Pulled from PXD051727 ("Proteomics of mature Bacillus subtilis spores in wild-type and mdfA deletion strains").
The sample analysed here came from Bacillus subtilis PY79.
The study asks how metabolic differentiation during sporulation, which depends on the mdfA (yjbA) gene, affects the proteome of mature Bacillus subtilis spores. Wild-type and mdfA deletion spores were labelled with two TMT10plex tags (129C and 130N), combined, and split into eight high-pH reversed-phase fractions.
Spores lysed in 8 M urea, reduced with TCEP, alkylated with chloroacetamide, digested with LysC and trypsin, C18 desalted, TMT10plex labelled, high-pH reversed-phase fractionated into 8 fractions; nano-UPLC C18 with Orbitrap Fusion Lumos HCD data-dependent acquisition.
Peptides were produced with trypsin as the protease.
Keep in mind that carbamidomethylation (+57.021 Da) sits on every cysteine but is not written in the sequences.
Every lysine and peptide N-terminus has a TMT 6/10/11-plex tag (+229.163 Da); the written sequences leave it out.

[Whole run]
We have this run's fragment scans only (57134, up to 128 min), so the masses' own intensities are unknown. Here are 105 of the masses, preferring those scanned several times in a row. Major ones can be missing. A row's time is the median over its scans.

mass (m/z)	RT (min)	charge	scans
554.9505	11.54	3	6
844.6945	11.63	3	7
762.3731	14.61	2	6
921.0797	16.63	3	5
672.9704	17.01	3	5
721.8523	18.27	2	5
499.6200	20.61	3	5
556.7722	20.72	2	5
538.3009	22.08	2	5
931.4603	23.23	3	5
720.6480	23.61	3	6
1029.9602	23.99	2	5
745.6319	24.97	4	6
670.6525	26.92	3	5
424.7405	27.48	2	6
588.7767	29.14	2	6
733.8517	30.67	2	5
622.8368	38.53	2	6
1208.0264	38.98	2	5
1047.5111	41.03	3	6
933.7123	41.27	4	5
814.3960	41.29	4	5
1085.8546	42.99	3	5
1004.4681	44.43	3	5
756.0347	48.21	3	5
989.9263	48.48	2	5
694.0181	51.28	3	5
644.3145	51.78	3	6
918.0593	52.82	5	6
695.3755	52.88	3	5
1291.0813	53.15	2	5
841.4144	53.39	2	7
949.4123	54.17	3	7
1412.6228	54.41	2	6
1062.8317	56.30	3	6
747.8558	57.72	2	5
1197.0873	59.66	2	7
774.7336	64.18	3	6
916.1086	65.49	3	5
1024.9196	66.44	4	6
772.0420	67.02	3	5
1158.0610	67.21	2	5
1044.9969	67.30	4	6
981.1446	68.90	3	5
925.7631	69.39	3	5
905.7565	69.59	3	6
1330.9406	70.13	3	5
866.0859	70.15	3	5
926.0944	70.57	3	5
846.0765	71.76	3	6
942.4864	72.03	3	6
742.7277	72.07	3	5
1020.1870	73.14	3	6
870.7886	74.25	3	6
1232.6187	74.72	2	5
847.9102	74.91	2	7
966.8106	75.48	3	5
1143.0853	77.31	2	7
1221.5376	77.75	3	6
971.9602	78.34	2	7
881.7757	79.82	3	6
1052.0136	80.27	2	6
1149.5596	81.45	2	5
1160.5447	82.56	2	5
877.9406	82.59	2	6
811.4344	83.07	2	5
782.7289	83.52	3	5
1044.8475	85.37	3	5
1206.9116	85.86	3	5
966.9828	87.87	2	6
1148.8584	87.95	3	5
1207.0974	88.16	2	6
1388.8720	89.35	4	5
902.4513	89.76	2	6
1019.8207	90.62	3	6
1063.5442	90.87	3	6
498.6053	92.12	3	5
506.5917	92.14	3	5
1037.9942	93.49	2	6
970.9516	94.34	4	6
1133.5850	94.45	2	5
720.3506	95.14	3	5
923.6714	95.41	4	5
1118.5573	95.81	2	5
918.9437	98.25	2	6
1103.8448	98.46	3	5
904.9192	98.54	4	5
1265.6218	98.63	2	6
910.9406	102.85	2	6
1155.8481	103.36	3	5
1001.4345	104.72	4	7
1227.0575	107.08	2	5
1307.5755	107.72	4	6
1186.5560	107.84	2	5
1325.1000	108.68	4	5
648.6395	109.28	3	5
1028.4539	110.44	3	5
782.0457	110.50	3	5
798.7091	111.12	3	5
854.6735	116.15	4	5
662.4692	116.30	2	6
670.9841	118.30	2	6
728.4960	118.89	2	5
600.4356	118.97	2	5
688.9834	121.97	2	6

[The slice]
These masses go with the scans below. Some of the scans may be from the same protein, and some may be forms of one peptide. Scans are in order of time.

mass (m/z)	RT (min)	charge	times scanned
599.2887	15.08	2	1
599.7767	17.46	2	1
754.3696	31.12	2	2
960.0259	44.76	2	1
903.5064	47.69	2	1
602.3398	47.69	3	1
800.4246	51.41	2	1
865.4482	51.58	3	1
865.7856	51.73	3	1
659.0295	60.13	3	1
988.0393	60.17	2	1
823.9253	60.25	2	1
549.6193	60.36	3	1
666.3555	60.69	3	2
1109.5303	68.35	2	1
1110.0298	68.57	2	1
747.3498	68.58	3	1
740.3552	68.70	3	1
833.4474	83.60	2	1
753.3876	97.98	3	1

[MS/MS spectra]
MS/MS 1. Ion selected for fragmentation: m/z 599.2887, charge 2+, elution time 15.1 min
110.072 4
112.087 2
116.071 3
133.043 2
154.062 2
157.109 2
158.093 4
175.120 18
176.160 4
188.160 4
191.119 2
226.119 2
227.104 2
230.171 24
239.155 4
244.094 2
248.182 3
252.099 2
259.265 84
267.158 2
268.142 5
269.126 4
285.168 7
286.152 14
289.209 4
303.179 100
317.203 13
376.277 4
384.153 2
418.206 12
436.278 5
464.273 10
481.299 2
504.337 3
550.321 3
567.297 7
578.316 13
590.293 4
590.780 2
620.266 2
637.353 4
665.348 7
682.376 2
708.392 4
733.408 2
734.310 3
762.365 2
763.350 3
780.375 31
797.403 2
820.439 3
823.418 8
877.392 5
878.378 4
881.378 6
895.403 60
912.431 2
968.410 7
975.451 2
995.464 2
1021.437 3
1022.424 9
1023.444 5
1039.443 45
Candidate: SFNSDDQR, confident, 99%
Protein: Transcription-repair-coupling factor (mfd, P37474)
Matched peaks: 303.179 = y2+, 895.403 = b6+, 780.375 = b5+, 230.171 = tag ion, 175.120 = y1+, 286.152 = y2-NH3+, 578.316 = b3+, 317.203 = b1+, 418.206 = y3+, 464.273 = b2+, 665.348 = b4+, 285.168 = y2-H2O+, 881.378 = y7+, 436.278 = a2+, 877.392 = b6-H2O+, 289.209 = a1+, 637.353 = a4+, 158.093 = y1-NH3+, 878.378 = b6-NH3+, 550.321 = a3+, 763.350 = b5-NH3+, 734.310 = y6+, 112.087 = imm. R-NH3, 590.780 = parent-NH3++, 762.365 = b5-H2O+, 157.109 = y1-H2O+, 620.266 = y5+, 244.094 = internal-DQ

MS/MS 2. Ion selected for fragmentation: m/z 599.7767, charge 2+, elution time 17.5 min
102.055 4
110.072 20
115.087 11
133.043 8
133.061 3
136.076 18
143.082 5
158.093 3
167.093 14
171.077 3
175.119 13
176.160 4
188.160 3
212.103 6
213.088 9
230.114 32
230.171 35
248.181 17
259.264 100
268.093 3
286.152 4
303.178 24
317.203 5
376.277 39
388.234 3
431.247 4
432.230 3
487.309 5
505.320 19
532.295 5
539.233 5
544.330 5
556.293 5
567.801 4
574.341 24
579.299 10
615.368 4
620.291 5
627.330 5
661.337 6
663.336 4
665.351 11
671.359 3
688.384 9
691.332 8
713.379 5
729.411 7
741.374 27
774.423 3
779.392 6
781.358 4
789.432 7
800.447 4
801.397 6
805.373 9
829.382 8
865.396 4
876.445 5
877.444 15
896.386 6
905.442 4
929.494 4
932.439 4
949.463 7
Relative to scan 1, this peptide measures about 0.98 Da heavier. The peaks in common include scan 1's b1+, y1+ and y2+. Shifted by that mass: that scan's b3+ to 579.299, b5+ to 781.358, b6+ to 896.386.
Candidate: SFN[Deamidated]SDDQR, likely, 65%
Protein: Transcription-repair-coupling factor (mfd, P37474), if the peptide is right
Matched peaks: 230.171 = tag ion, 303.178 = y2+, 175.119 = y1+, 579.299 = b3+, 896.386 = b6+, 317.203 = b1+, 781.358 = b5+, 286.152 = y2-NH3+, 158.093 = y1-NH3+

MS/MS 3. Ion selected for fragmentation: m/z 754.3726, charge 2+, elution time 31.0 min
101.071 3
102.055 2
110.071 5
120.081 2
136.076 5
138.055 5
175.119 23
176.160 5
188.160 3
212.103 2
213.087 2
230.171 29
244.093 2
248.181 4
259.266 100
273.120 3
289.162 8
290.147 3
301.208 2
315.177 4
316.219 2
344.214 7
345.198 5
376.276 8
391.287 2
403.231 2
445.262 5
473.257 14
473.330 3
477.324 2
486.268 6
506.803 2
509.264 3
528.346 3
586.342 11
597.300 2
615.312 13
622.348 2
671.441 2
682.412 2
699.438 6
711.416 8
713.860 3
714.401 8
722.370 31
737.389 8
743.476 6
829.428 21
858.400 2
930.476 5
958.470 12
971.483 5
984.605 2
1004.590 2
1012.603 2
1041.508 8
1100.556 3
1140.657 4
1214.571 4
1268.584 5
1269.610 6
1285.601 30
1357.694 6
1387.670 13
Candidate: NELQDEM[Oxidation]IDR, probable, 90%
Protein: Transcription-repair-coupling factor (mfd, P37474)
Matched peaks: 722.370 = parent-CH4SO++, 230.171 = tag ion, 175.119 = y1+, 829.428 = b5+, 473.257 = b2+, 615.312 = y5-CH4SO+, 958.470 = b6+, 586.342 = b3+, 1041.508 = b7-CH4SO+, 714.401 = b4+, 344.214 = b1+, 486.268 = y4-CH4SO+, 971.483 = y8-CH4SO+, 930.476 = a6+, 445.262 = a2+, 273.120 = y2-NH3+, 290.147 = y2+, 101.071 = imm. Q, 858.400 = y7-CH4SO+, 316.219 = a1+, 403.231 = y3+, 102.055 = imm. E

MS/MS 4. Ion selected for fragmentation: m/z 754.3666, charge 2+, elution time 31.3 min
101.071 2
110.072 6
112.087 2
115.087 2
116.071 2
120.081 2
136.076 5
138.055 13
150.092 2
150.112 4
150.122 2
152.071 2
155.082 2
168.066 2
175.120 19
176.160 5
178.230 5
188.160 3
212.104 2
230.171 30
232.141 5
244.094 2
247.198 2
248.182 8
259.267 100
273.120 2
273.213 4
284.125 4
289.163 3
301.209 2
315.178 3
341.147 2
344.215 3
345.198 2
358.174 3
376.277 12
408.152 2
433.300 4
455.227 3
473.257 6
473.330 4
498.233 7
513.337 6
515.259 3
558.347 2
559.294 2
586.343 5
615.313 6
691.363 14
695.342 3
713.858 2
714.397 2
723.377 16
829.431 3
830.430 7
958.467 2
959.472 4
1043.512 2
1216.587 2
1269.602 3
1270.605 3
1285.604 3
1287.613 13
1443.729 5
The same precursor as scan 3 and at about the same time. Recurring here: that scan's b1+, b2+, b3+, b4+, b5+, b6+ and y1+.
Candidate: NELQDEM[Oxidation]IDR, probable, 90%
Protein: Transcription-repair-coupling factor (mfd, P37474)
Matched peaks: 230.171 = tag ion, 175.120 = y1+, 615.313 = y5-CH4SO+, 473.257 = b2+, 586.343 = b3+, 829.431 = b5+, 344.215 = b1+, 714.397 = b4+, 101.071 = imm. Q, 273.120 = y2-NH3+, 958.467 = b6+, 558.347 = a3+, 112.087 = imm. R-NH3

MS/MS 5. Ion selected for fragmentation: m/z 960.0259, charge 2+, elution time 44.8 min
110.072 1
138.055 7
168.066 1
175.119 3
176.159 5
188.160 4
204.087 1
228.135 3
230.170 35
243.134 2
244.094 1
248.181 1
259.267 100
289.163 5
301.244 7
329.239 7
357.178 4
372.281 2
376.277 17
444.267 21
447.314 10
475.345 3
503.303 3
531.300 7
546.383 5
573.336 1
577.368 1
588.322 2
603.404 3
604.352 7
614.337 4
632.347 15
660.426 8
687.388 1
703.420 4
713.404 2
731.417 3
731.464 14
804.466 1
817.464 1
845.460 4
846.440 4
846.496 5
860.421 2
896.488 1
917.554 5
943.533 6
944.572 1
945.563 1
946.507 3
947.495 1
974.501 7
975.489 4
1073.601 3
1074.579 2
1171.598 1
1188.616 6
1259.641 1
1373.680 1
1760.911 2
Candidate: VDSTVNEVN[Deamidated]AGGVAK, confident, 98%
Protein: D-3-phosphoglycerate dehydrogenase (serA, P35136)
Matched peaks: 230.170 = tag ion, 444.267 = b2+, 376.277 = y1+, 632.347 = b4+, 731.464 = y6+, 447.314 = y2+, 660.426 = y5+, 974.501 = b7+, 531.300 = b3+, 604.352 = a4+, 301.244 = a1+, 329.239 = b1+, 546.383 = y3+, 846.496 = y7+, 703.420 = a5+, 614.337 = b4-H2O+, 845.460 = b6+, 603.404 = y4+, 503.303 = a3+, 731.417 = b5+, 228.135 = internal-GVA, 946.507 = a7+, 713.404 = b5-H2O+, 945.563 = y8+, 817.464 = a6+, 244.094 = internal-NE, 1373.680 = b12+, 1259.641 = b10+

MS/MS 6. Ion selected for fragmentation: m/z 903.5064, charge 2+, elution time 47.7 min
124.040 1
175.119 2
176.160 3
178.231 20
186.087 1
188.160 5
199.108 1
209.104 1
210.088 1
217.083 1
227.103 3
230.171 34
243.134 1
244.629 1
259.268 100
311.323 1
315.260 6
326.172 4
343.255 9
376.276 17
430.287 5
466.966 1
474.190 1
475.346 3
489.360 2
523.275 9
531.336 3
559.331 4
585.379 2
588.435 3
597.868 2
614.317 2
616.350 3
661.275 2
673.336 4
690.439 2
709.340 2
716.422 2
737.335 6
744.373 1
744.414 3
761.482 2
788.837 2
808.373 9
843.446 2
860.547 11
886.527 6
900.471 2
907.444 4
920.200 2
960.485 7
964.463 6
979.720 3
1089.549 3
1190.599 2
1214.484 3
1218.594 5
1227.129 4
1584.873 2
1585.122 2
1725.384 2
Candidate: LSEGQTDQELVK as its M+1 isotope, confident, 99%
Protein: Transcription-repair-coupling factor (mfd, P37474)
Matched peaks: 230.171 = tag ion, 376.276 = y1+, 343.255 = b1+, 960.485 = b7+, 315.260 = a1+, 430.287 = b2+, 559.331 = b3+, 616.350 = b4+, 531.336 = a3+, 475.346 = y2+, 744.414 = b5+, 588.435 = y3+

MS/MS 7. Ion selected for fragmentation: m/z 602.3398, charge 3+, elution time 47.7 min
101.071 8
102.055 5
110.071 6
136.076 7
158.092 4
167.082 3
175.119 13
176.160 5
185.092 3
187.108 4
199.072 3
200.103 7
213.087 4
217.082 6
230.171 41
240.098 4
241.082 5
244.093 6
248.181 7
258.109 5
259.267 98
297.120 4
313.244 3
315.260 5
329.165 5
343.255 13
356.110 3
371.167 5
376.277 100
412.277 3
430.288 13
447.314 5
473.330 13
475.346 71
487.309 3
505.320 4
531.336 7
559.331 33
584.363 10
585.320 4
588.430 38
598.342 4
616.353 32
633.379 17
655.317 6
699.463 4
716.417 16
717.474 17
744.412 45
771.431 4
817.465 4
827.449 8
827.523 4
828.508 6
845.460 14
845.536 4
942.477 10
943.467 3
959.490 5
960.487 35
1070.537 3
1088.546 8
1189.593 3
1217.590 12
Candidate: LSEGQTDQELVK, confident, 99%
Protein: Transcription-repair-coupling factor (mfd, P37474)
Matched peaks: 376.277 = y1+, 475.346 = y2+, 744.412 = b5+, 230.171 = tag ion, 588.430 = y3+, 960.487 = b7+, 559.331 = b3+, 616.353 = b4+, 717.474 = y4+, 716.417 = a5+, 845.460 = b6+, 343.255 = b1+, 430.288 = b2+, 1217.590 = b9+, 942.477 = b7-H2O+, 827.449 = b6-H2O+, 101.071 = imm. Q, 1088.546 = b8+, 531.336 = a3+, 217.082 = internal-SE, 244.093 = internal-DQ, 828.508 = y5-NH3+, 102.055 = imm. E, 315.260 = a1+, 258.109 = internal-QE, 817.465 = a6+, 598.342 = b4-H2O+, 827.523 = y5-H2O+, 240.098 = internal-QE-H2O, 845.536 = y5+, 699.463 = y4-H2O+, 1070.537 = b8-H2O+, 1189.593 = a9+, 199.072 = internal-SE-H2O, 412.277 = b2-H2O+, 943.467 = b7-NH3+

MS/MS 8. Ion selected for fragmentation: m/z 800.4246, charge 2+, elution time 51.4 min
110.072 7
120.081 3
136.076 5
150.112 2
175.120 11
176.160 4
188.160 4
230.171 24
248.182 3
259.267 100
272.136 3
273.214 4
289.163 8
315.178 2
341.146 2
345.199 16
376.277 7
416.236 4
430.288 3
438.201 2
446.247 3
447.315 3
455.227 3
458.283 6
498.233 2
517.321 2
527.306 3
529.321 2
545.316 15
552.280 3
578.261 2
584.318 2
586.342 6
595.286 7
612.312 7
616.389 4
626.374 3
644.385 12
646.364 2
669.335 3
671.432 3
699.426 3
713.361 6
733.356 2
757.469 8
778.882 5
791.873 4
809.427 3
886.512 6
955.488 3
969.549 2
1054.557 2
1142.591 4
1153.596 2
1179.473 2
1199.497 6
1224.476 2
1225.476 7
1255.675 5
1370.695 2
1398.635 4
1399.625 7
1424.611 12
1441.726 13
Candidate: DLSVIETPPENR as its M+1 isotope, probable, 90%
Protein: Transcription-repair-coupling factor (mfd, P37474)
Matched peaks: 230.171 = tag ion, 345.199 = b1+, 545.316 = b3+, 644.385 = b4+, 175.120 = y1+, 289.163 = y2+, 757.469 = b5+, 612.312 = y5+, 595.286 = y5-NH3+, 458.283 = b2+, 886.512 = b6+, 713.361 = y6+, 616.389 = a4+, 272.136 = y2-NH3+, 430.288 = a2+, 527.306 = b3-H2O+, 626.374 = b4-H2O+, 955.488 = y8+, 498.233 = y4-NH3+, 517.321 = a3+, 1054.557 = y9+, 341.146 = internal-PEN, 969.549 = b7-H2O+, 438.201 = internal-PPEN

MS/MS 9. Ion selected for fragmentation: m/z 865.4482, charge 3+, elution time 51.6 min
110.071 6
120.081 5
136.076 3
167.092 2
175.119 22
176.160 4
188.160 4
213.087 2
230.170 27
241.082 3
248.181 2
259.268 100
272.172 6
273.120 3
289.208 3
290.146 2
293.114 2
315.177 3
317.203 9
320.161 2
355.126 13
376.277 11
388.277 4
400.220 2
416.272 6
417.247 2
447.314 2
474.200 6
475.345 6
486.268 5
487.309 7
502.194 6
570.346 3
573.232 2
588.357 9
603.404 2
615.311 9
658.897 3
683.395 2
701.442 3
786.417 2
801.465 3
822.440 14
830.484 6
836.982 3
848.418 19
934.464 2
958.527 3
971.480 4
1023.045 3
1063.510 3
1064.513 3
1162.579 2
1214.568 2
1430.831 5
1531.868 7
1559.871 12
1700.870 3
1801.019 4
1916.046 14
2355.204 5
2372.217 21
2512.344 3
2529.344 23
Compared with scan 3, this peptide measures about 1086.59 Da heavier. The peaks in common include scan 3's y1+ and y2+. Shifted by that mass: scan 3's b1+ to 1430.831 (b9+ here), b2+ to 1559.871 (b10+ here), b4+ to 1801.019 (b12+ here), b5+ to 1916.046 (b13+ here).
Candidate: SVATIEEKNELQDEM[Oxidation]IDR, confident, 99%
Protein: Transcription-repair-coupling factor (mfd, P37474)
Matched peaks: 230.170 = tag ion, 175.119 = y1+, 1916.046 = b13+, 1559.871 = b10+, 588.357 = b4+, 615.311 = y5-CH4SO+, 317.203 = b1+, 487.309 = b3+, 1531.868 = a10+, 416.272 = b2+, 830.484 = b6+, 486.268 = y4-CH4SO+, 1430.831 = b9+, 1801.019 = b12+, 971.480 = y8-CH4SO+, 388.277 = a2+, 958.527 = b13++, 658.897 = b8++, 701.442 = b5+, 1700.870 = y12-CH4SO+, 570.346 = b4-H2O+, 289.208 = a1+, 1023.045 = b14++, 836.982 = b11++, 273.120 = y2-NH3+, 290.146 = y2+, 1214.568 = y10-CH4SO+

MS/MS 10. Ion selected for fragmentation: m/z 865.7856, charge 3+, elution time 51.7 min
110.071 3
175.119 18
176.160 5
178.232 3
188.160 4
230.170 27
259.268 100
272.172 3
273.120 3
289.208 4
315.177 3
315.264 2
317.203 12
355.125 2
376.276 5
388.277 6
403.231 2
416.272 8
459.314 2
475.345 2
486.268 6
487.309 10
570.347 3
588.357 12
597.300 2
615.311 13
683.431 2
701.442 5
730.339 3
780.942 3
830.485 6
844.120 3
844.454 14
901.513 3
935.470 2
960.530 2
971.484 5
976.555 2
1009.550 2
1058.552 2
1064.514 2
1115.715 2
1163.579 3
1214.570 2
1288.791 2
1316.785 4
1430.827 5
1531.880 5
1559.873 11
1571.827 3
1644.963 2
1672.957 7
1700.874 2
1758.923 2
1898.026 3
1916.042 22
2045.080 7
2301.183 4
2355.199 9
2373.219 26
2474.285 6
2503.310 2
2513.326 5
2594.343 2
Candidate: SVATIEEKNELQDEM[Oxidation]IDR as its M+1 isotope, confident, 99%
Protein: Transcription-repair-coupling factor (mfd, P37474)
Matched peaks: 230.170 = tag ion, 1916.042 = b13+, 175.119 = y1+, 844.454 = parent-CH4SO+++ iso1, 615.311 = y5-CH4SO+, 317.203 = b1+, 588.357 = b4+, 1559.873 = b10+, 487.309 = b3+, 416.272 = b2+, 2045.080 = b14+, 1672.957 = b11+, 830.485 = b6+, 486.268 = y4-CH4SO+, 388.277 = a2+, 1531.880 = a10+, 701.442 = b5+, 971.484 = y8-CH4SO+, 1430.827 = b9+, 289.208 = a1+, 1316.785 = b8+, 1898.026 = b13-H2O+, 1571.827 = y11-CH4SO+, 570.347 = b4-H2O+, 730.339 = y6-CH4SO+, 273.120 = y2-NH3+, 844.120 = parent-CH4SO+++, 1214.570 = y10-CH4SO+, 2594.343 = parent+, 1644.963 = a11+, 459.314 = a3+, 683.431 = b5-H2O+, 1700.874 = y12-CH4SO+, 1288.791 = a8+, 403.231 = y3+

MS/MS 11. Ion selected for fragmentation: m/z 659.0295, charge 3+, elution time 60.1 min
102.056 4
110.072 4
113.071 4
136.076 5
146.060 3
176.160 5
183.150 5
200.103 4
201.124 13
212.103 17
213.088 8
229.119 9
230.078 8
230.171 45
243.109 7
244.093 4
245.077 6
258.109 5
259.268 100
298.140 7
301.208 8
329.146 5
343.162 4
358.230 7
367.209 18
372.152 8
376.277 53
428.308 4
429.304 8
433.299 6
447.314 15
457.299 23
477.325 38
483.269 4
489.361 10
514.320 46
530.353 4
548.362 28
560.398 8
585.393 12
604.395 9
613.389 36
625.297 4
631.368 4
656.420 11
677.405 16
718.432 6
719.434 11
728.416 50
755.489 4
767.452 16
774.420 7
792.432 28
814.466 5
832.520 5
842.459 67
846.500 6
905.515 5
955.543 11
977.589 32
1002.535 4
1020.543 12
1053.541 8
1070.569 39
Candidate: AGVGVDNIDIDEATK, confident, 99%
Protein: D-3-phosphoglycerate dehydrogenase (serA, P35136)
Matched peaks: 842.459 = b7+, 376.277 = y1+, 728.416 = b6+, 514.320 = b4+, 230.171 = tag ion, 1070.569 = b9+, 477.325 = y2+, 613.389 = b5+, 548.362 = y3+, 792.432 = y5+, 457.299 = b3+, 677.405 = y4+, 201.124 = internal-ID-CO, 585.393 = a5+, 1020.543 = y7+, 955.543 = b8+, 229.119 = internal-ID, 429.304 = a3+, 301.208 = b1+, 230.078 = internal-DN, 1053.541 = b9-NH3+, 358.230 = b2+, 774.420 = y5-H2O+, 245.077 = internal-DE, 905.515 = y6+, 329.146 = internal-VDN, 814.466 = a7+, 530.353 = y3-H2O+, 102.056 = imm. E, 343.162 = internal-DNI, 1002.535 = y7-H2O+

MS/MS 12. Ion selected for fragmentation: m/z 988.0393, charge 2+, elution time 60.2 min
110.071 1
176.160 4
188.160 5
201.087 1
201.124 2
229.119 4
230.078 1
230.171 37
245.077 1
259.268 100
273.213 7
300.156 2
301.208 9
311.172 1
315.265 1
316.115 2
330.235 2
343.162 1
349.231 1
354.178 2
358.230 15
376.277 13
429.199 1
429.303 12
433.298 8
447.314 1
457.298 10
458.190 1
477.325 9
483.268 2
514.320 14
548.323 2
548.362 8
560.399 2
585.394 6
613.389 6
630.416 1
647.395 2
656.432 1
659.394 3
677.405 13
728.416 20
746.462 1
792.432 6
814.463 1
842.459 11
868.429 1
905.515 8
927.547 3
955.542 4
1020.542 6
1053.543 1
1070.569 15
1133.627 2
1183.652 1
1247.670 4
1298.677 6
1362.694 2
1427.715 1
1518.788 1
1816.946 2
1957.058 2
The same neutral mass as scan 11, at another charge and at about the same time. Shared peaks include scan 11's b9+, y1+, y2+, y3+, y4+, y5+, y6+ and y7+.
Candidate: AGVGVDNIDIDEATK, confident, 99%
Protein: D-3-phosphoglycerate dehydrogenase (serA, P35136)
Matched peaks: 230.171 = tag ion, 728.416 = b6+, 1070.569 = b9+, 358.230 = b2+, 514.320 = b4+, 376.277 = y1+, 677.405 = y4+, 429.303 = a3+, 842.459 = b7+, 457.298 = b3+, 477.325 = y2+, 301.208 = b1+, 548.362 = y3+, 905.515 = y6+, 273.213 = a1+, 792.432 = y5+, 1020.542 = y7+, 585.394 = a5+, 1298.677 = b11+, 613.389 = b5+, 1247.670 = y9+, 229.119 = internal-ID, 955.542 = b8+, 927.547 = a8+, 659.394 = y4-H2O+, 330.235 = a2+, 1362.694 = y10+, 201.124 = internal-ID-CO, 316.115 = internal-DEA, 1133.627 = y8+, 343.162 = internal-DNI, 230.078 = internal-DN, 201.087 = internal-EA, 1183.652 = b10+, 1427.715 = b12+, 245.077 = internal-DE, 1518.788 = y12+, 429.199 = internal-IDEA, 458.190 = internal-DNID, 814.463 = a7+, 1053.543 = b9-NH3+

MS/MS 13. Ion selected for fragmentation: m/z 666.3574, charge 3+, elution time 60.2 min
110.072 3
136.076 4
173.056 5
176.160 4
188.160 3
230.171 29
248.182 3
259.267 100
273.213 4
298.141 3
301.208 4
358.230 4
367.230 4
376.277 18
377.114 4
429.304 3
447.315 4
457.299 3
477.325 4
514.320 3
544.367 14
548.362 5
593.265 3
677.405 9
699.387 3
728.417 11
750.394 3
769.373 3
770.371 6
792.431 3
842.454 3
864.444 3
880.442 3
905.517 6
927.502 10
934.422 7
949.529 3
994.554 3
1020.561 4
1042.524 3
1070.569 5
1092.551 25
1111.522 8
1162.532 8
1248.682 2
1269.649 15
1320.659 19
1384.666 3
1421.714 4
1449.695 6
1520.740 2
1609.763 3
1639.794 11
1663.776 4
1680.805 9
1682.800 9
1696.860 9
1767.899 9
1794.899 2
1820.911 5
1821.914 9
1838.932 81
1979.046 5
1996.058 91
Against scan 11, this peptide measures about 21.98 Da heavier. The peaks in common include scan 11's b6+, b7+, y1+, y2+, y3+, y4+, y5+ and y6+. Shifted by that mass: that scan's b9+ to 1092.551, y7+ to 1042.524.
Candidate: AGVGVDNIDIDEATK with a sodium ion in place of a proton (+21.982 Da) (unlocalised), probable, 90%
Protein: D-3-phosphoglycerate dehydrogenase (serA, P35136)
Matched peaks: 230.171 = tag ion, 1092.551 = b9+, 1320.659 = b11+, 376.277 = y1+, 1269.649 = y9+, 728.417 = b6+, 1696.860 = y14+, 677.405 = y4+, 905.517 = y6+, 1449.695 = b12+, 548.362 = y3+, 301.208 = b1+, 358.230 = b2+, 273.213 = a1+, 477.325 = y2+, 1421.714 = a12+, 457.299 = b3+, 1042.524 = y7+, 514.320 = b4+, 429.304 = a3+, 792.431 = y5+, 842.454 = b7+, 1520.740 = b13+

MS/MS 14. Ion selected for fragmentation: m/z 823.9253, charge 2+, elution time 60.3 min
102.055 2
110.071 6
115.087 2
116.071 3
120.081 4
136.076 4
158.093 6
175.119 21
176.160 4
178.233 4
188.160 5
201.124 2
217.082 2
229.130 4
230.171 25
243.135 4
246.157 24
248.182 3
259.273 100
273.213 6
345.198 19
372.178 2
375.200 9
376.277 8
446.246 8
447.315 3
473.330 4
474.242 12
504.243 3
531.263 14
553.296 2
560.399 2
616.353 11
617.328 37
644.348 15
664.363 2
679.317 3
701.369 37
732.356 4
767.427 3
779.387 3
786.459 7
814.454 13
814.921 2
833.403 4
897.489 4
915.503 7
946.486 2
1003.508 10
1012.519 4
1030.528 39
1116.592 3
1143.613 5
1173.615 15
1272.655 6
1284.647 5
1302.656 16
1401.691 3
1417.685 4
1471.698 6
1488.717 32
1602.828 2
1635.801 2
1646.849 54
Candidate: DEGLGITDLEEAR, confident, 99%
Protein: Anti-sigma F factor (spoIIAB, P10728)
Matched peaks: 1646.849 = parent+, 1030.528 = b8+, 701.369 = b5+, 617.328 = y5+, 230.171 = tag ion, 246.157 = y2+, 175.119 = y1+, 345.198 = b1+, 1302.656 = y12+, 1173.615 = y11+, 644.348 = b4+, 531.263 = b3+, 814.454 = b6+, 474.242 = b2+, 616.353 = a4+, 1003.508 = y9+, 375.200 = y3+, 446.246 = a2+, 915.503 = b7+, 786.459 = a6+, 158.093 = y1-NH3+, 1272.655 = b10+, 1143.613 = b9+, 1284.647 = y12-H2O+, 833.403 = y7+, 897.489 = b7-H2O+, 1012.519 = b8-H2O+, 732.356 = y6+, 229.130 = y2-NH3+, 243.135 = internal-LE, 1401.691 = b11+, 504.243 = y4+, 1116.592 = y10+, 946.486 = y8+, 814.921 = parent-H2O++, 372.178 = internal-LEE, 102.055 = imm. E, 217.082 = internal-TD

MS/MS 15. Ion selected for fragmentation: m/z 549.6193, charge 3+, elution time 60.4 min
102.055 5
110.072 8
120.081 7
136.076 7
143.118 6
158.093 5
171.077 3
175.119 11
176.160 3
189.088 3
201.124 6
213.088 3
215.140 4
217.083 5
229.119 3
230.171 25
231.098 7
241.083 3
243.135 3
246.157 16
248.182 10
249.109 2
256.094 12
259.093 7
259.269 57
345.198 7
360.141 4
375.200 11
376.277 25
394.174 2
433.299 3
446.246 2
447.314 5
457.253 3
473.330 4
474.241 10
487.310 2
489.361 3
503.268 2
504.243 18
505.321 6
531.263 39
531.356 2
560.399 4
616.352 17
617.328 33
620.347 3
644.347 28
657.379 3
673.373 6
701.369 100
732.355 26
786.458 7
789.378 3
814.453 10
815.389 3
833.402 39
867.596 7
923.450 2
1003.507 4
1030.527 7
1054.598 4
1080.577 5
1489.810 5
The same neutral mass as scan 14, at another charge and at about the same time. Recurring here: that scan's y1+, y2+, y3+, y4+, y5+, y6+, y7+ and y9+.
Candidate: DEGLGITDLEEAR, confident, 99%
Protein: Anti-sigma F factor (spoIIAB, P10728)
Matched peaks: 701.369 = b5+, 531.263 = b3+, 833.402 = y7+, 617.328 = y5+, 644.347 = b4+, 732.355 = y6+, 230.171 = tag ion, 504.243 = y4+, 616.352 = a4+, 246.157 = y2+, 175.119 = y1+, 375.200 = y3+, 814.453 = b6+, 474.241 = b2+, 345.198 = b1+, 786.458 = a6+, 259.093 = internal-EE, 231.098 = internal-EE-CO, 1030.527 = b8+, 201.124 = internal-DL-CO, 673.373 = a5+, 102.055 = imm. E, 217.083 = internal-TD, 158.093 = y1-NH3+, 215.140 = internal-IT, 1003.507 = y9+, 241.083 = internal-EE-H2O, 189.088 = internal-TD-CO, 243.135 = internal-LE, 815.389 = y7-H2O+, 229.119 = internal-DL, 446.246 = a2+, 503.268 = a3+

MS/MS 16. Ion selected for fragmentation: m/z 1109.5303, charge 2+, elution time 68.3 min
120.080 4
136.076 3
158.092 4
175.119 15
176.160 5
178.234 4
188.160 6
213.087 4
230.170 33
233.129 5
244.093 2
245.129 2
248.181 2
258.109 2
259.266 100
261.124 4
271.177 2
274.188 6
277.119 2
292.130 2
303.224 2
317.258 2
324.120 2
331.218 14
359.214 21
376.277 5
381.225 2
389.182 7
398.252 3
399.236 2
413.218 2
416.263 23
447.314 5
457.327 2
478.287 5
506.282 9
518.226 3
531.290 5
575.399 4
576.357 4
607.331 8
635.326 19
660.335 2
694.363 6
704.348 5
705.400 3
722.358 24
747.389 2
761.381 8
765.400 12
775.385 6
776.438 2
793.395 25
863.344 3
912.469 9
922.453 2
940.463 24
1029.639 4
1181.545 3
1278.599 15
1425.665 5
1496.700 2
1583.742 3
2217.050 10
Candidate: EFESAFPYQETEDQLR, confident, 99%
Protein: Transcription-repair-coupling factor (mfd, P37474)
Matched peaks: 230.170 = tag ion, 793.395 = b5+, 722.358 = b4+, 940.463 = b6+, 416.263 = y3+, 359.214 = b1+, 635.326 = b3+, 1278.599 = y10+, 175.119 = y1+, 331.218 = a1+, 765.400 = a5+, 912.469 = a6+, 506.282 = b2+, 761.381 = y6+, 607.331 = a3+, 389.182 = internal-PYQ, 694.363 = a4+, 775.385 = b5-H2O+, 233.129 = internal-PY-CO, 478.287 = a2+, 704.348 = b4-H2O+, 531.290 = y4+, 1425.665 = y11+, 120.080 = imm. F, 158.092 = y1-NH3+, 261.124 = internal-PY, 136.076 = imm. Y, 518.226 = internal-PYQE, 1181.545 = y9+, 398.252 = y3-H2O+, 1583.742 = y13+, 399.236 = y3-NH3+, 244.093 = internal-DQ, 271.177 = y2-NH3+, 258.109 = internal-QE, 1496.700 = y12+, 922.453 = b6-H2O+, 245.129 = internal-FP, 292.130 = internal-YQ, 660.335 = y5+, 277.119 = internal-FE

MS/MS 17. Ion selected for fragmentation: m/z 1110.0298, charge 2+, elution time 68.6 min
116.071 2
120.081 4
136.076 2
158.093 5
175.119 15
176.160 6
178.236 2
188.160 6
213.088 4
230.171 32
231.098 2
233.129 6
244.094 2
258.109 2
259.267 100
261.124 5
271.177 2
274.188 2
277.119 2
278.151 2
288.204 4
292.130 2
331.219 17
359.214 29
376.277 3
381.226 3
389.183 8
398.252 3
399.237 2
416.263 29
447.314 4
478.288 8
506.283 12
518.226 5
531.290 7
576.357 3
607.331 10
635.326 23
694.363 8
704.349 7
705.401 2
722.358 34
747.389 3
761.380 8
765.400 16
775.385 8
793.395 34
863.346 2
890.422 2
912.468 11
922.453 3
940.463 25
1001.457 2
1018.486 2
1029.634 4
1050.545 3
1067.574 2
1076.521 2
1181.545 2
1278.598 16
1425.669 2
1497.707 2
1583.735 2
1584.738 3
Candidate: EFESAFPYQETEDQLR as its M+1 isotope, confident, 99%
Protein: Transcription-repair-coupling factor (mfd, P37474)
Matched peaks: 793.395 = b5+, 722.358 = b4+, 230.171 = tag ion, 416.263 = y3+, 359.214 = b1+, 940.463 = b6+, 635.326 = b3+, 331.219 = a1+, 765.400 = a5+, 1278.598 = y10+, 175.119 = y1+, 506.283 = b2+, 912.468 = a6+, 607.331 = a3+, 694.363 = a4+, 761.380 = y6+, 389.183 = internal-PYQ, 775.385 = b5-H2O+, 478.288 = a2+, 531.290 = y4+, 704.349 = b4-H2O+, 233.129 = internal-PY-CO, 518.226 = internal-PYQE, 158.093 = y1-NH3+, 261.124 = internal-PY, 120.081 = imm. F, 288.204 = y2+, 213.088 = internal-ET-H2O, 922.453 = b6-H2O+, 398.252 = y3-H2O+, 1584.738 = y13+ iso1, 244.094 = internal-DQ, 399.237 = y3-NH3+, 890.422 = y7+, 271.177 = y2-NH3+, 1425.669 = y11+, 1181.545 = y9+, 1583.735 = y13+, 258.109 = internal-QE, 292.130 = internal-YQ, 1001.457 = y8-NH3+, 277.119 = internal-FE, 136.076 = imm. Y, 1018.486 = y8+, 231.098 = internal-ET

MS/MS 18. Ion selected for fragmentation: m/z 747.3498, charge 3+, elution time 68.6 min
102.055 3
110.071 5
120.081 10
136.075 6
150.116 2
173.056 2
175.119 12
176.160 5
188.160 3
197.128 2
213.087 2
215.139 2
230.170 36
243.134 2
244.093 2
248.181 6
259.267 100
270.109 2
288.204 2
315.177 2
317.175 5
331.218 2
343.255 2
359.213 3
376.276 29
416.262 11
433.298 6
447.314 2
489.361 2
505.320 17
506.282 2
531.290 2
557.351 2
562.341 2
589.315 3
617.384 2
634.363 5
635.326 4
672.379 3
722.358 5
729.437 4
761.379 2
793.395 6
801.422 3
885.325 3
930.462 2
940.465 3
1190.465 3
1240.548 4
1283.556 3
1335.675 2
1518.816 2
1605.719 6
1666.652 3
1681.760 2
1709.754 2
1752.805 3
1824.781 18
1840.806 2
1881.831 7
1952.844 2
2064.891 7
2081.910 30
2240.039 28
Against scan 16, the neutral mass is about 21.98 Da heavier. The peaks in common include scan 16's b3+, b4+, b5+, b6+, y1+, y3+, y4+ and y6+. Moved by the same mass: that scan's y13+ to 1605.719.
Candidate: EFESAFPYQETEDQLR plus a sodium ion in place of a proton (+21.982 Da), site not determined, probable, 90%
Protein: Transcription-repair-coupling factor (mfd, P37474)
Matched peaks: 230.170 = tag ion, 2240.039 = parent+, 1824.781 = b13+, 175.119 = y1+, 416.262 = y3+, 120.081 = imm. F, 1881.831 = y15+, 793.395 = b5+, 136.075 = imm. Y, 1605.719 = y13+, 722.358 = b4+, 635.326 = b3+, 359.213 = b1+, 102.055 = imm. E, 1283.556 = y10-NH3+, 940.465 = b6+, 761.379 = y6+, 1681.760 = a12+, 531.290 = y4+, 331.218 = a1+, 1709.754 = b12+, 1952.844 = b14+, 288.204 = y2+, 506.282 = b2+

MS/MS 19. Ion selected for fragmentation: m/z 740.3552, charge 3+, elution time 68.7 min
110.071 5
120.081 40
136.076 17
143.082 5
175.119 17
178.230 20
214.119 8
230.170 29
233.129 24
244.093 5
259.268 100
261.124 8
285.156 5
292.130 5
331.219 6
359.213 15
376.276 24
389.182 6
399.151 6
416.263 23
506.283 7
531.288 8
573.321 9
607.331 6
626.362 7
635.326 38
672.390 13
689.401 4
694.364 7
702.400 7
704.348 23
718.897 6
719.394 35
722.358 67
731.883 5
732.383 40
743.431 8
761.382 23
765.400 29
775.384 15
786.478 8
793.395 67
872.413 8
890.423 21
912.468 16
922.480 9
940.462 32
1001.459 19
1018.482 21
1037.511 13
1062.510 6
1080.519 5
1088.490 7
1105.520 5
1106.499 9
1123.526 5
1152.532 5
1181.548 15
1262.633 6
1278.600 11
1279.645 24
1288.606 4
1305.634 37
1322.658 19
Candidate: EFESAFPYQETEDQLR as its M+1 isotope, confident, 99%
Protein: Transcription-repair-coupling factor (mfd, P37474)
Matched peaks: 793.395 = b5+, 722.358 = b4+, 120.081 = imm. F, 635.326 = b3+, 940.462 = b6+, 765.400 = a5+, 230.170 = tag ion, 233.129 = internal-PY-CO, 416.263 = y3+, 761.382 = y6+, 704.348 = b4-H2O+, 890.423 = y7+, 1018.482 = y8+, 1001.459 = y8-NH3+, 136.076 = imm. Y, 175.119 = y1+, 912.468 = a6+, 775.384 = b5-H2O+, 359.213 = b1+, 1181.548 = y9+, 1037.511 = b7+, 1278.600 = y10+, 872.413 = y7-H2O+, 261.124 = internal-PY, 531.288 = y4+, 506.283 = b2+, 694.364 = a4+, 389.182 = internal-PYQ, 331.219 = a1+, 607.331 = a3+, 244.093 = internal-DQ, 292.130 = internal-YQ

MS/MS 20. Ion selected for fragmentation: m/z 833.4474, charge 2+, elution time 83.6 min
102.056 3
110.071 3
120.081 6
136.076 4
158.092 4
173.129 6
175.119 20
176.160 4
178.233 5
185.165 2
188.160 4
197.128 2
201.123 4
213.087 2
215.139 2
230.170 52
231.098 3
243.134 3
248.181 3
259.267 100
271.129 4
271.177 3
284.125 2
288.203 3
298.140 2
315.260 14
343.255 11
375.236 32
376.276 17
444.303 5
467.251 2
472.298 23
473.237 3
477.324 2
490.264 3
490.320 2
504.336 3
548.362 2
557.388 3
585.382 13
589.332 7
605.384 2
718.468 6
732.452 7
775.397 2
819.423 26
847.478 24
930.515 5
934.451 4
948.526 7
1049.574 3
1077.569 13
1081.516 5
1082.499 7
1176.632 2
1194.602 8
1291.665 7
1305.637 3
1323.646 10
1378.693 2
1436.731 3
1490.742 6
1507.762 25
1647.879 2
Candidate: IELFDTEVDSIR, confident, 99%
Protein: Transcription-repair-coupling factor (mfd, P37474)
Matched peaks: 230.170 = tag ion, 375.236 = y3+, 819.423 = y7+, 847.478 = b5+, 472.298 = b2+, 175.119 = y1+, 315.260 = a1+, 1077.569 = b7+, 585.382 = b3+, 343.255 = b1+, 1323.646 = y11+, 1194.602 = y10+, 732.452 = b4+, 1291.665 = b9+, 948.526 = b6+, 589.332 = y5+, 120.081 = imm. F, 173.129 = internal-SI-CO, 1081.516 = y9+, 444.303 = a2+, 930.515 = b6-H2O+, 201.123 = internal-SI, 934.451 = y8+, 158.092 = y1-NH3+, 1049.574 = a7+, 102.056 = imm. E, 473.237 = y4-NH3+, 231.098 = internal-TE, 1305.637 = y11-H2O+, 490.264 = y4+, 243.134 = internal-EL, 557.388 = a3+, 288.203 = y2+, 271.177 = y2-NH3+, 1176.632 = b8+, 1378.693 = b10+, 215.139 = internal-EL-CO, 213.087 = internal-TE-H2O

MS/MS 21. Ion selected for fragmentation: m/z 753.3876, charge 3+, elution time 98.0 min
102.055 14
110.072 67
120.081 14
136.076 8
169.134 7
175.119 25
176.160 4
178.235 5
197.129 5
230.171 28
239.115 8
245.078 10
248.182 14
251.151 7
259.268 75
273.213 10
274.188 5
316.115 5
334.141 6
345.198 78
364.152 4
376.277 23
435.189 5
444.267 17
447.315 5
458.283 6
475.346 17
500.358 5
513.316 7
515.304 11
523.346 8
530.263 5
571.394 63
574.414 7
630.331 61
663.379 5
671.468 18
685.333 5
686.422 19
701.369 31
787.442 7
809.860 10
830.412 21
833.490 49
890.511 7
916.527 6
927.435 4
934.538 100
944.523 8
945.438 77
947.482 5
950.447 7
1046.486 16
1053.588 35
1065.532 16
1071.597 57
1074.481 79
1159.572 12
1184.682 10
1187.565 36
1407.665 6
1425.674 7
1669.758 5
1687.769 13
Candidate: N[Deamidated]VADAEDELHTFDALLVR, confident, 99%
Protein: D-3-phosphoglycerate dehydrogenase (serA, P35136)
Matched peaks: 934.538 = y8+, 1074.481 = b8+, 345.198 = b1+, 945.438 = b7+, 110.072 = imm. H, 571.394 = y5+, 630.331 = b4+, 1071.597 = y9+, 833.490 = y7+, 1187.565 = b9+, 1053.588 = y9-H2O+, 701.369 = b5+, 230.171 = tag ion, 175.119 = y1+, 830.412 = b6+, 686.422 = y6+, 444.267 = b2+, 1046.486 = a8+, 102.055 = imm. E, 120.081 = imm. F, 1687.769 = b13+, 1159.572 = a9+, 515.304 = b3+, 1184.682 = y10+, 245.078 = internal-ED, 239.115 = internal-HT, 1425.674 = b11+, 251.151 = internal-LH, 334.141 = internal-FDA, 1407.665 = b11-H2O+, 916.527 = y8-H2O+, 1669.758 = b13-H2O+, 316.115 = internal-DAE, 274.188 = y2+, 500.358 = y4+, 435.189 = internal-TFDA, 364.152 = internal-TFD, 927.435 = b7-H2O+

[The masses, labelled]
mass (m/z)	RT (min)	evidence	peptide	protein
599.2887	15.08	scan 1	SFNSDDQR	mfd
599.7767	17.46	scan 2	SFN[Deamidated]SDDQR (uncertain)	mfd, if the peptide is right
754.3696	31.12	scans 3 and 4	NELQDEM[Oxidation]IDR	mfd
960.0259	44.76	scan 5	VDSTVNEVN[Deamidated]AGGVAK	serA
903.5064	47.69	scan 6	LSEGQTDQELVK as its M+1 isotope	mfd
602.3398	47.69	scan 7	LSEGQTDQELVK	mfd
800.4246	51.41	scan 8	DLSVIETPPENR as its M+1 isotope	mfd
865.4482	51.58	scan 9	SVATIEEKNELQDEM[Oxidation]IDR	mfd
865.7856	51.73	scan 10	SVATIEEKNELQDEM[Oxidation]IDR as its M+1 isotope	mfd
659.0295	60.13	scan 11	AGVGVDNIDIDEATK	serA
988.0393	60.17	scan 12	AGVGVDNIDIDEATK	serA
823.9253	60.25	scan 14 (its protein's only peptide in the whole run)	DEGLGITDLEEAR	spoIIAB (rests on one peptide)
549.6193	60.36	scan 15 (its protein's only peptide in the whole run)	DEGLGITDLEEAR	spoIIAB (rests on one peptide)
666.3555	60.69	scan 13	AGVGVDNIDIDEATK plus a sodium ion in place of a proton (+21.982 Da), site not determined	serA
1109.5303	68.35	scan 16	EFESAFPYQETEDQLR	mfd
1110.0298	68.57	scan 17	EFESAFPYQETEDQLR as its M+1 isotope	mfd
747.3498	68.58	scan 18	EFESAFPYQETEDQLR + a sodium ion in place of a proton (+21.982 Da) (site open)	mfd
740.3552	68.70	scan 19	EFESAFPYQETEDQLR as its M+1 isotope	mfd
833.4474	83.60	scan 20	IELFDTEVDSIR	mfd
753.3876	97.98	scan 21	N[Deamidated]VADAEDELHTFDALLVR	serA

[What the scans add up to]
- Scans 1, 3, 4, 6, 7, 8, 9, 10, 16, 17, 18, 19 and 20: 7 peptides of Transcription-repair-coupling factor (mfd, P37474). These scans cover residues 194-213, 274-285, 615-630, 795-806 and 1051-1068 of its 1177 residues. Scan 2 may belong here too.
- Scans 5, 11, 12, 13 and 21: 3 peptides of D-3-phosphoglycerate dehydrogenase (serA, P35136). These scans cover residues 30-47, 69-83 and 376-390 of its 525 residues.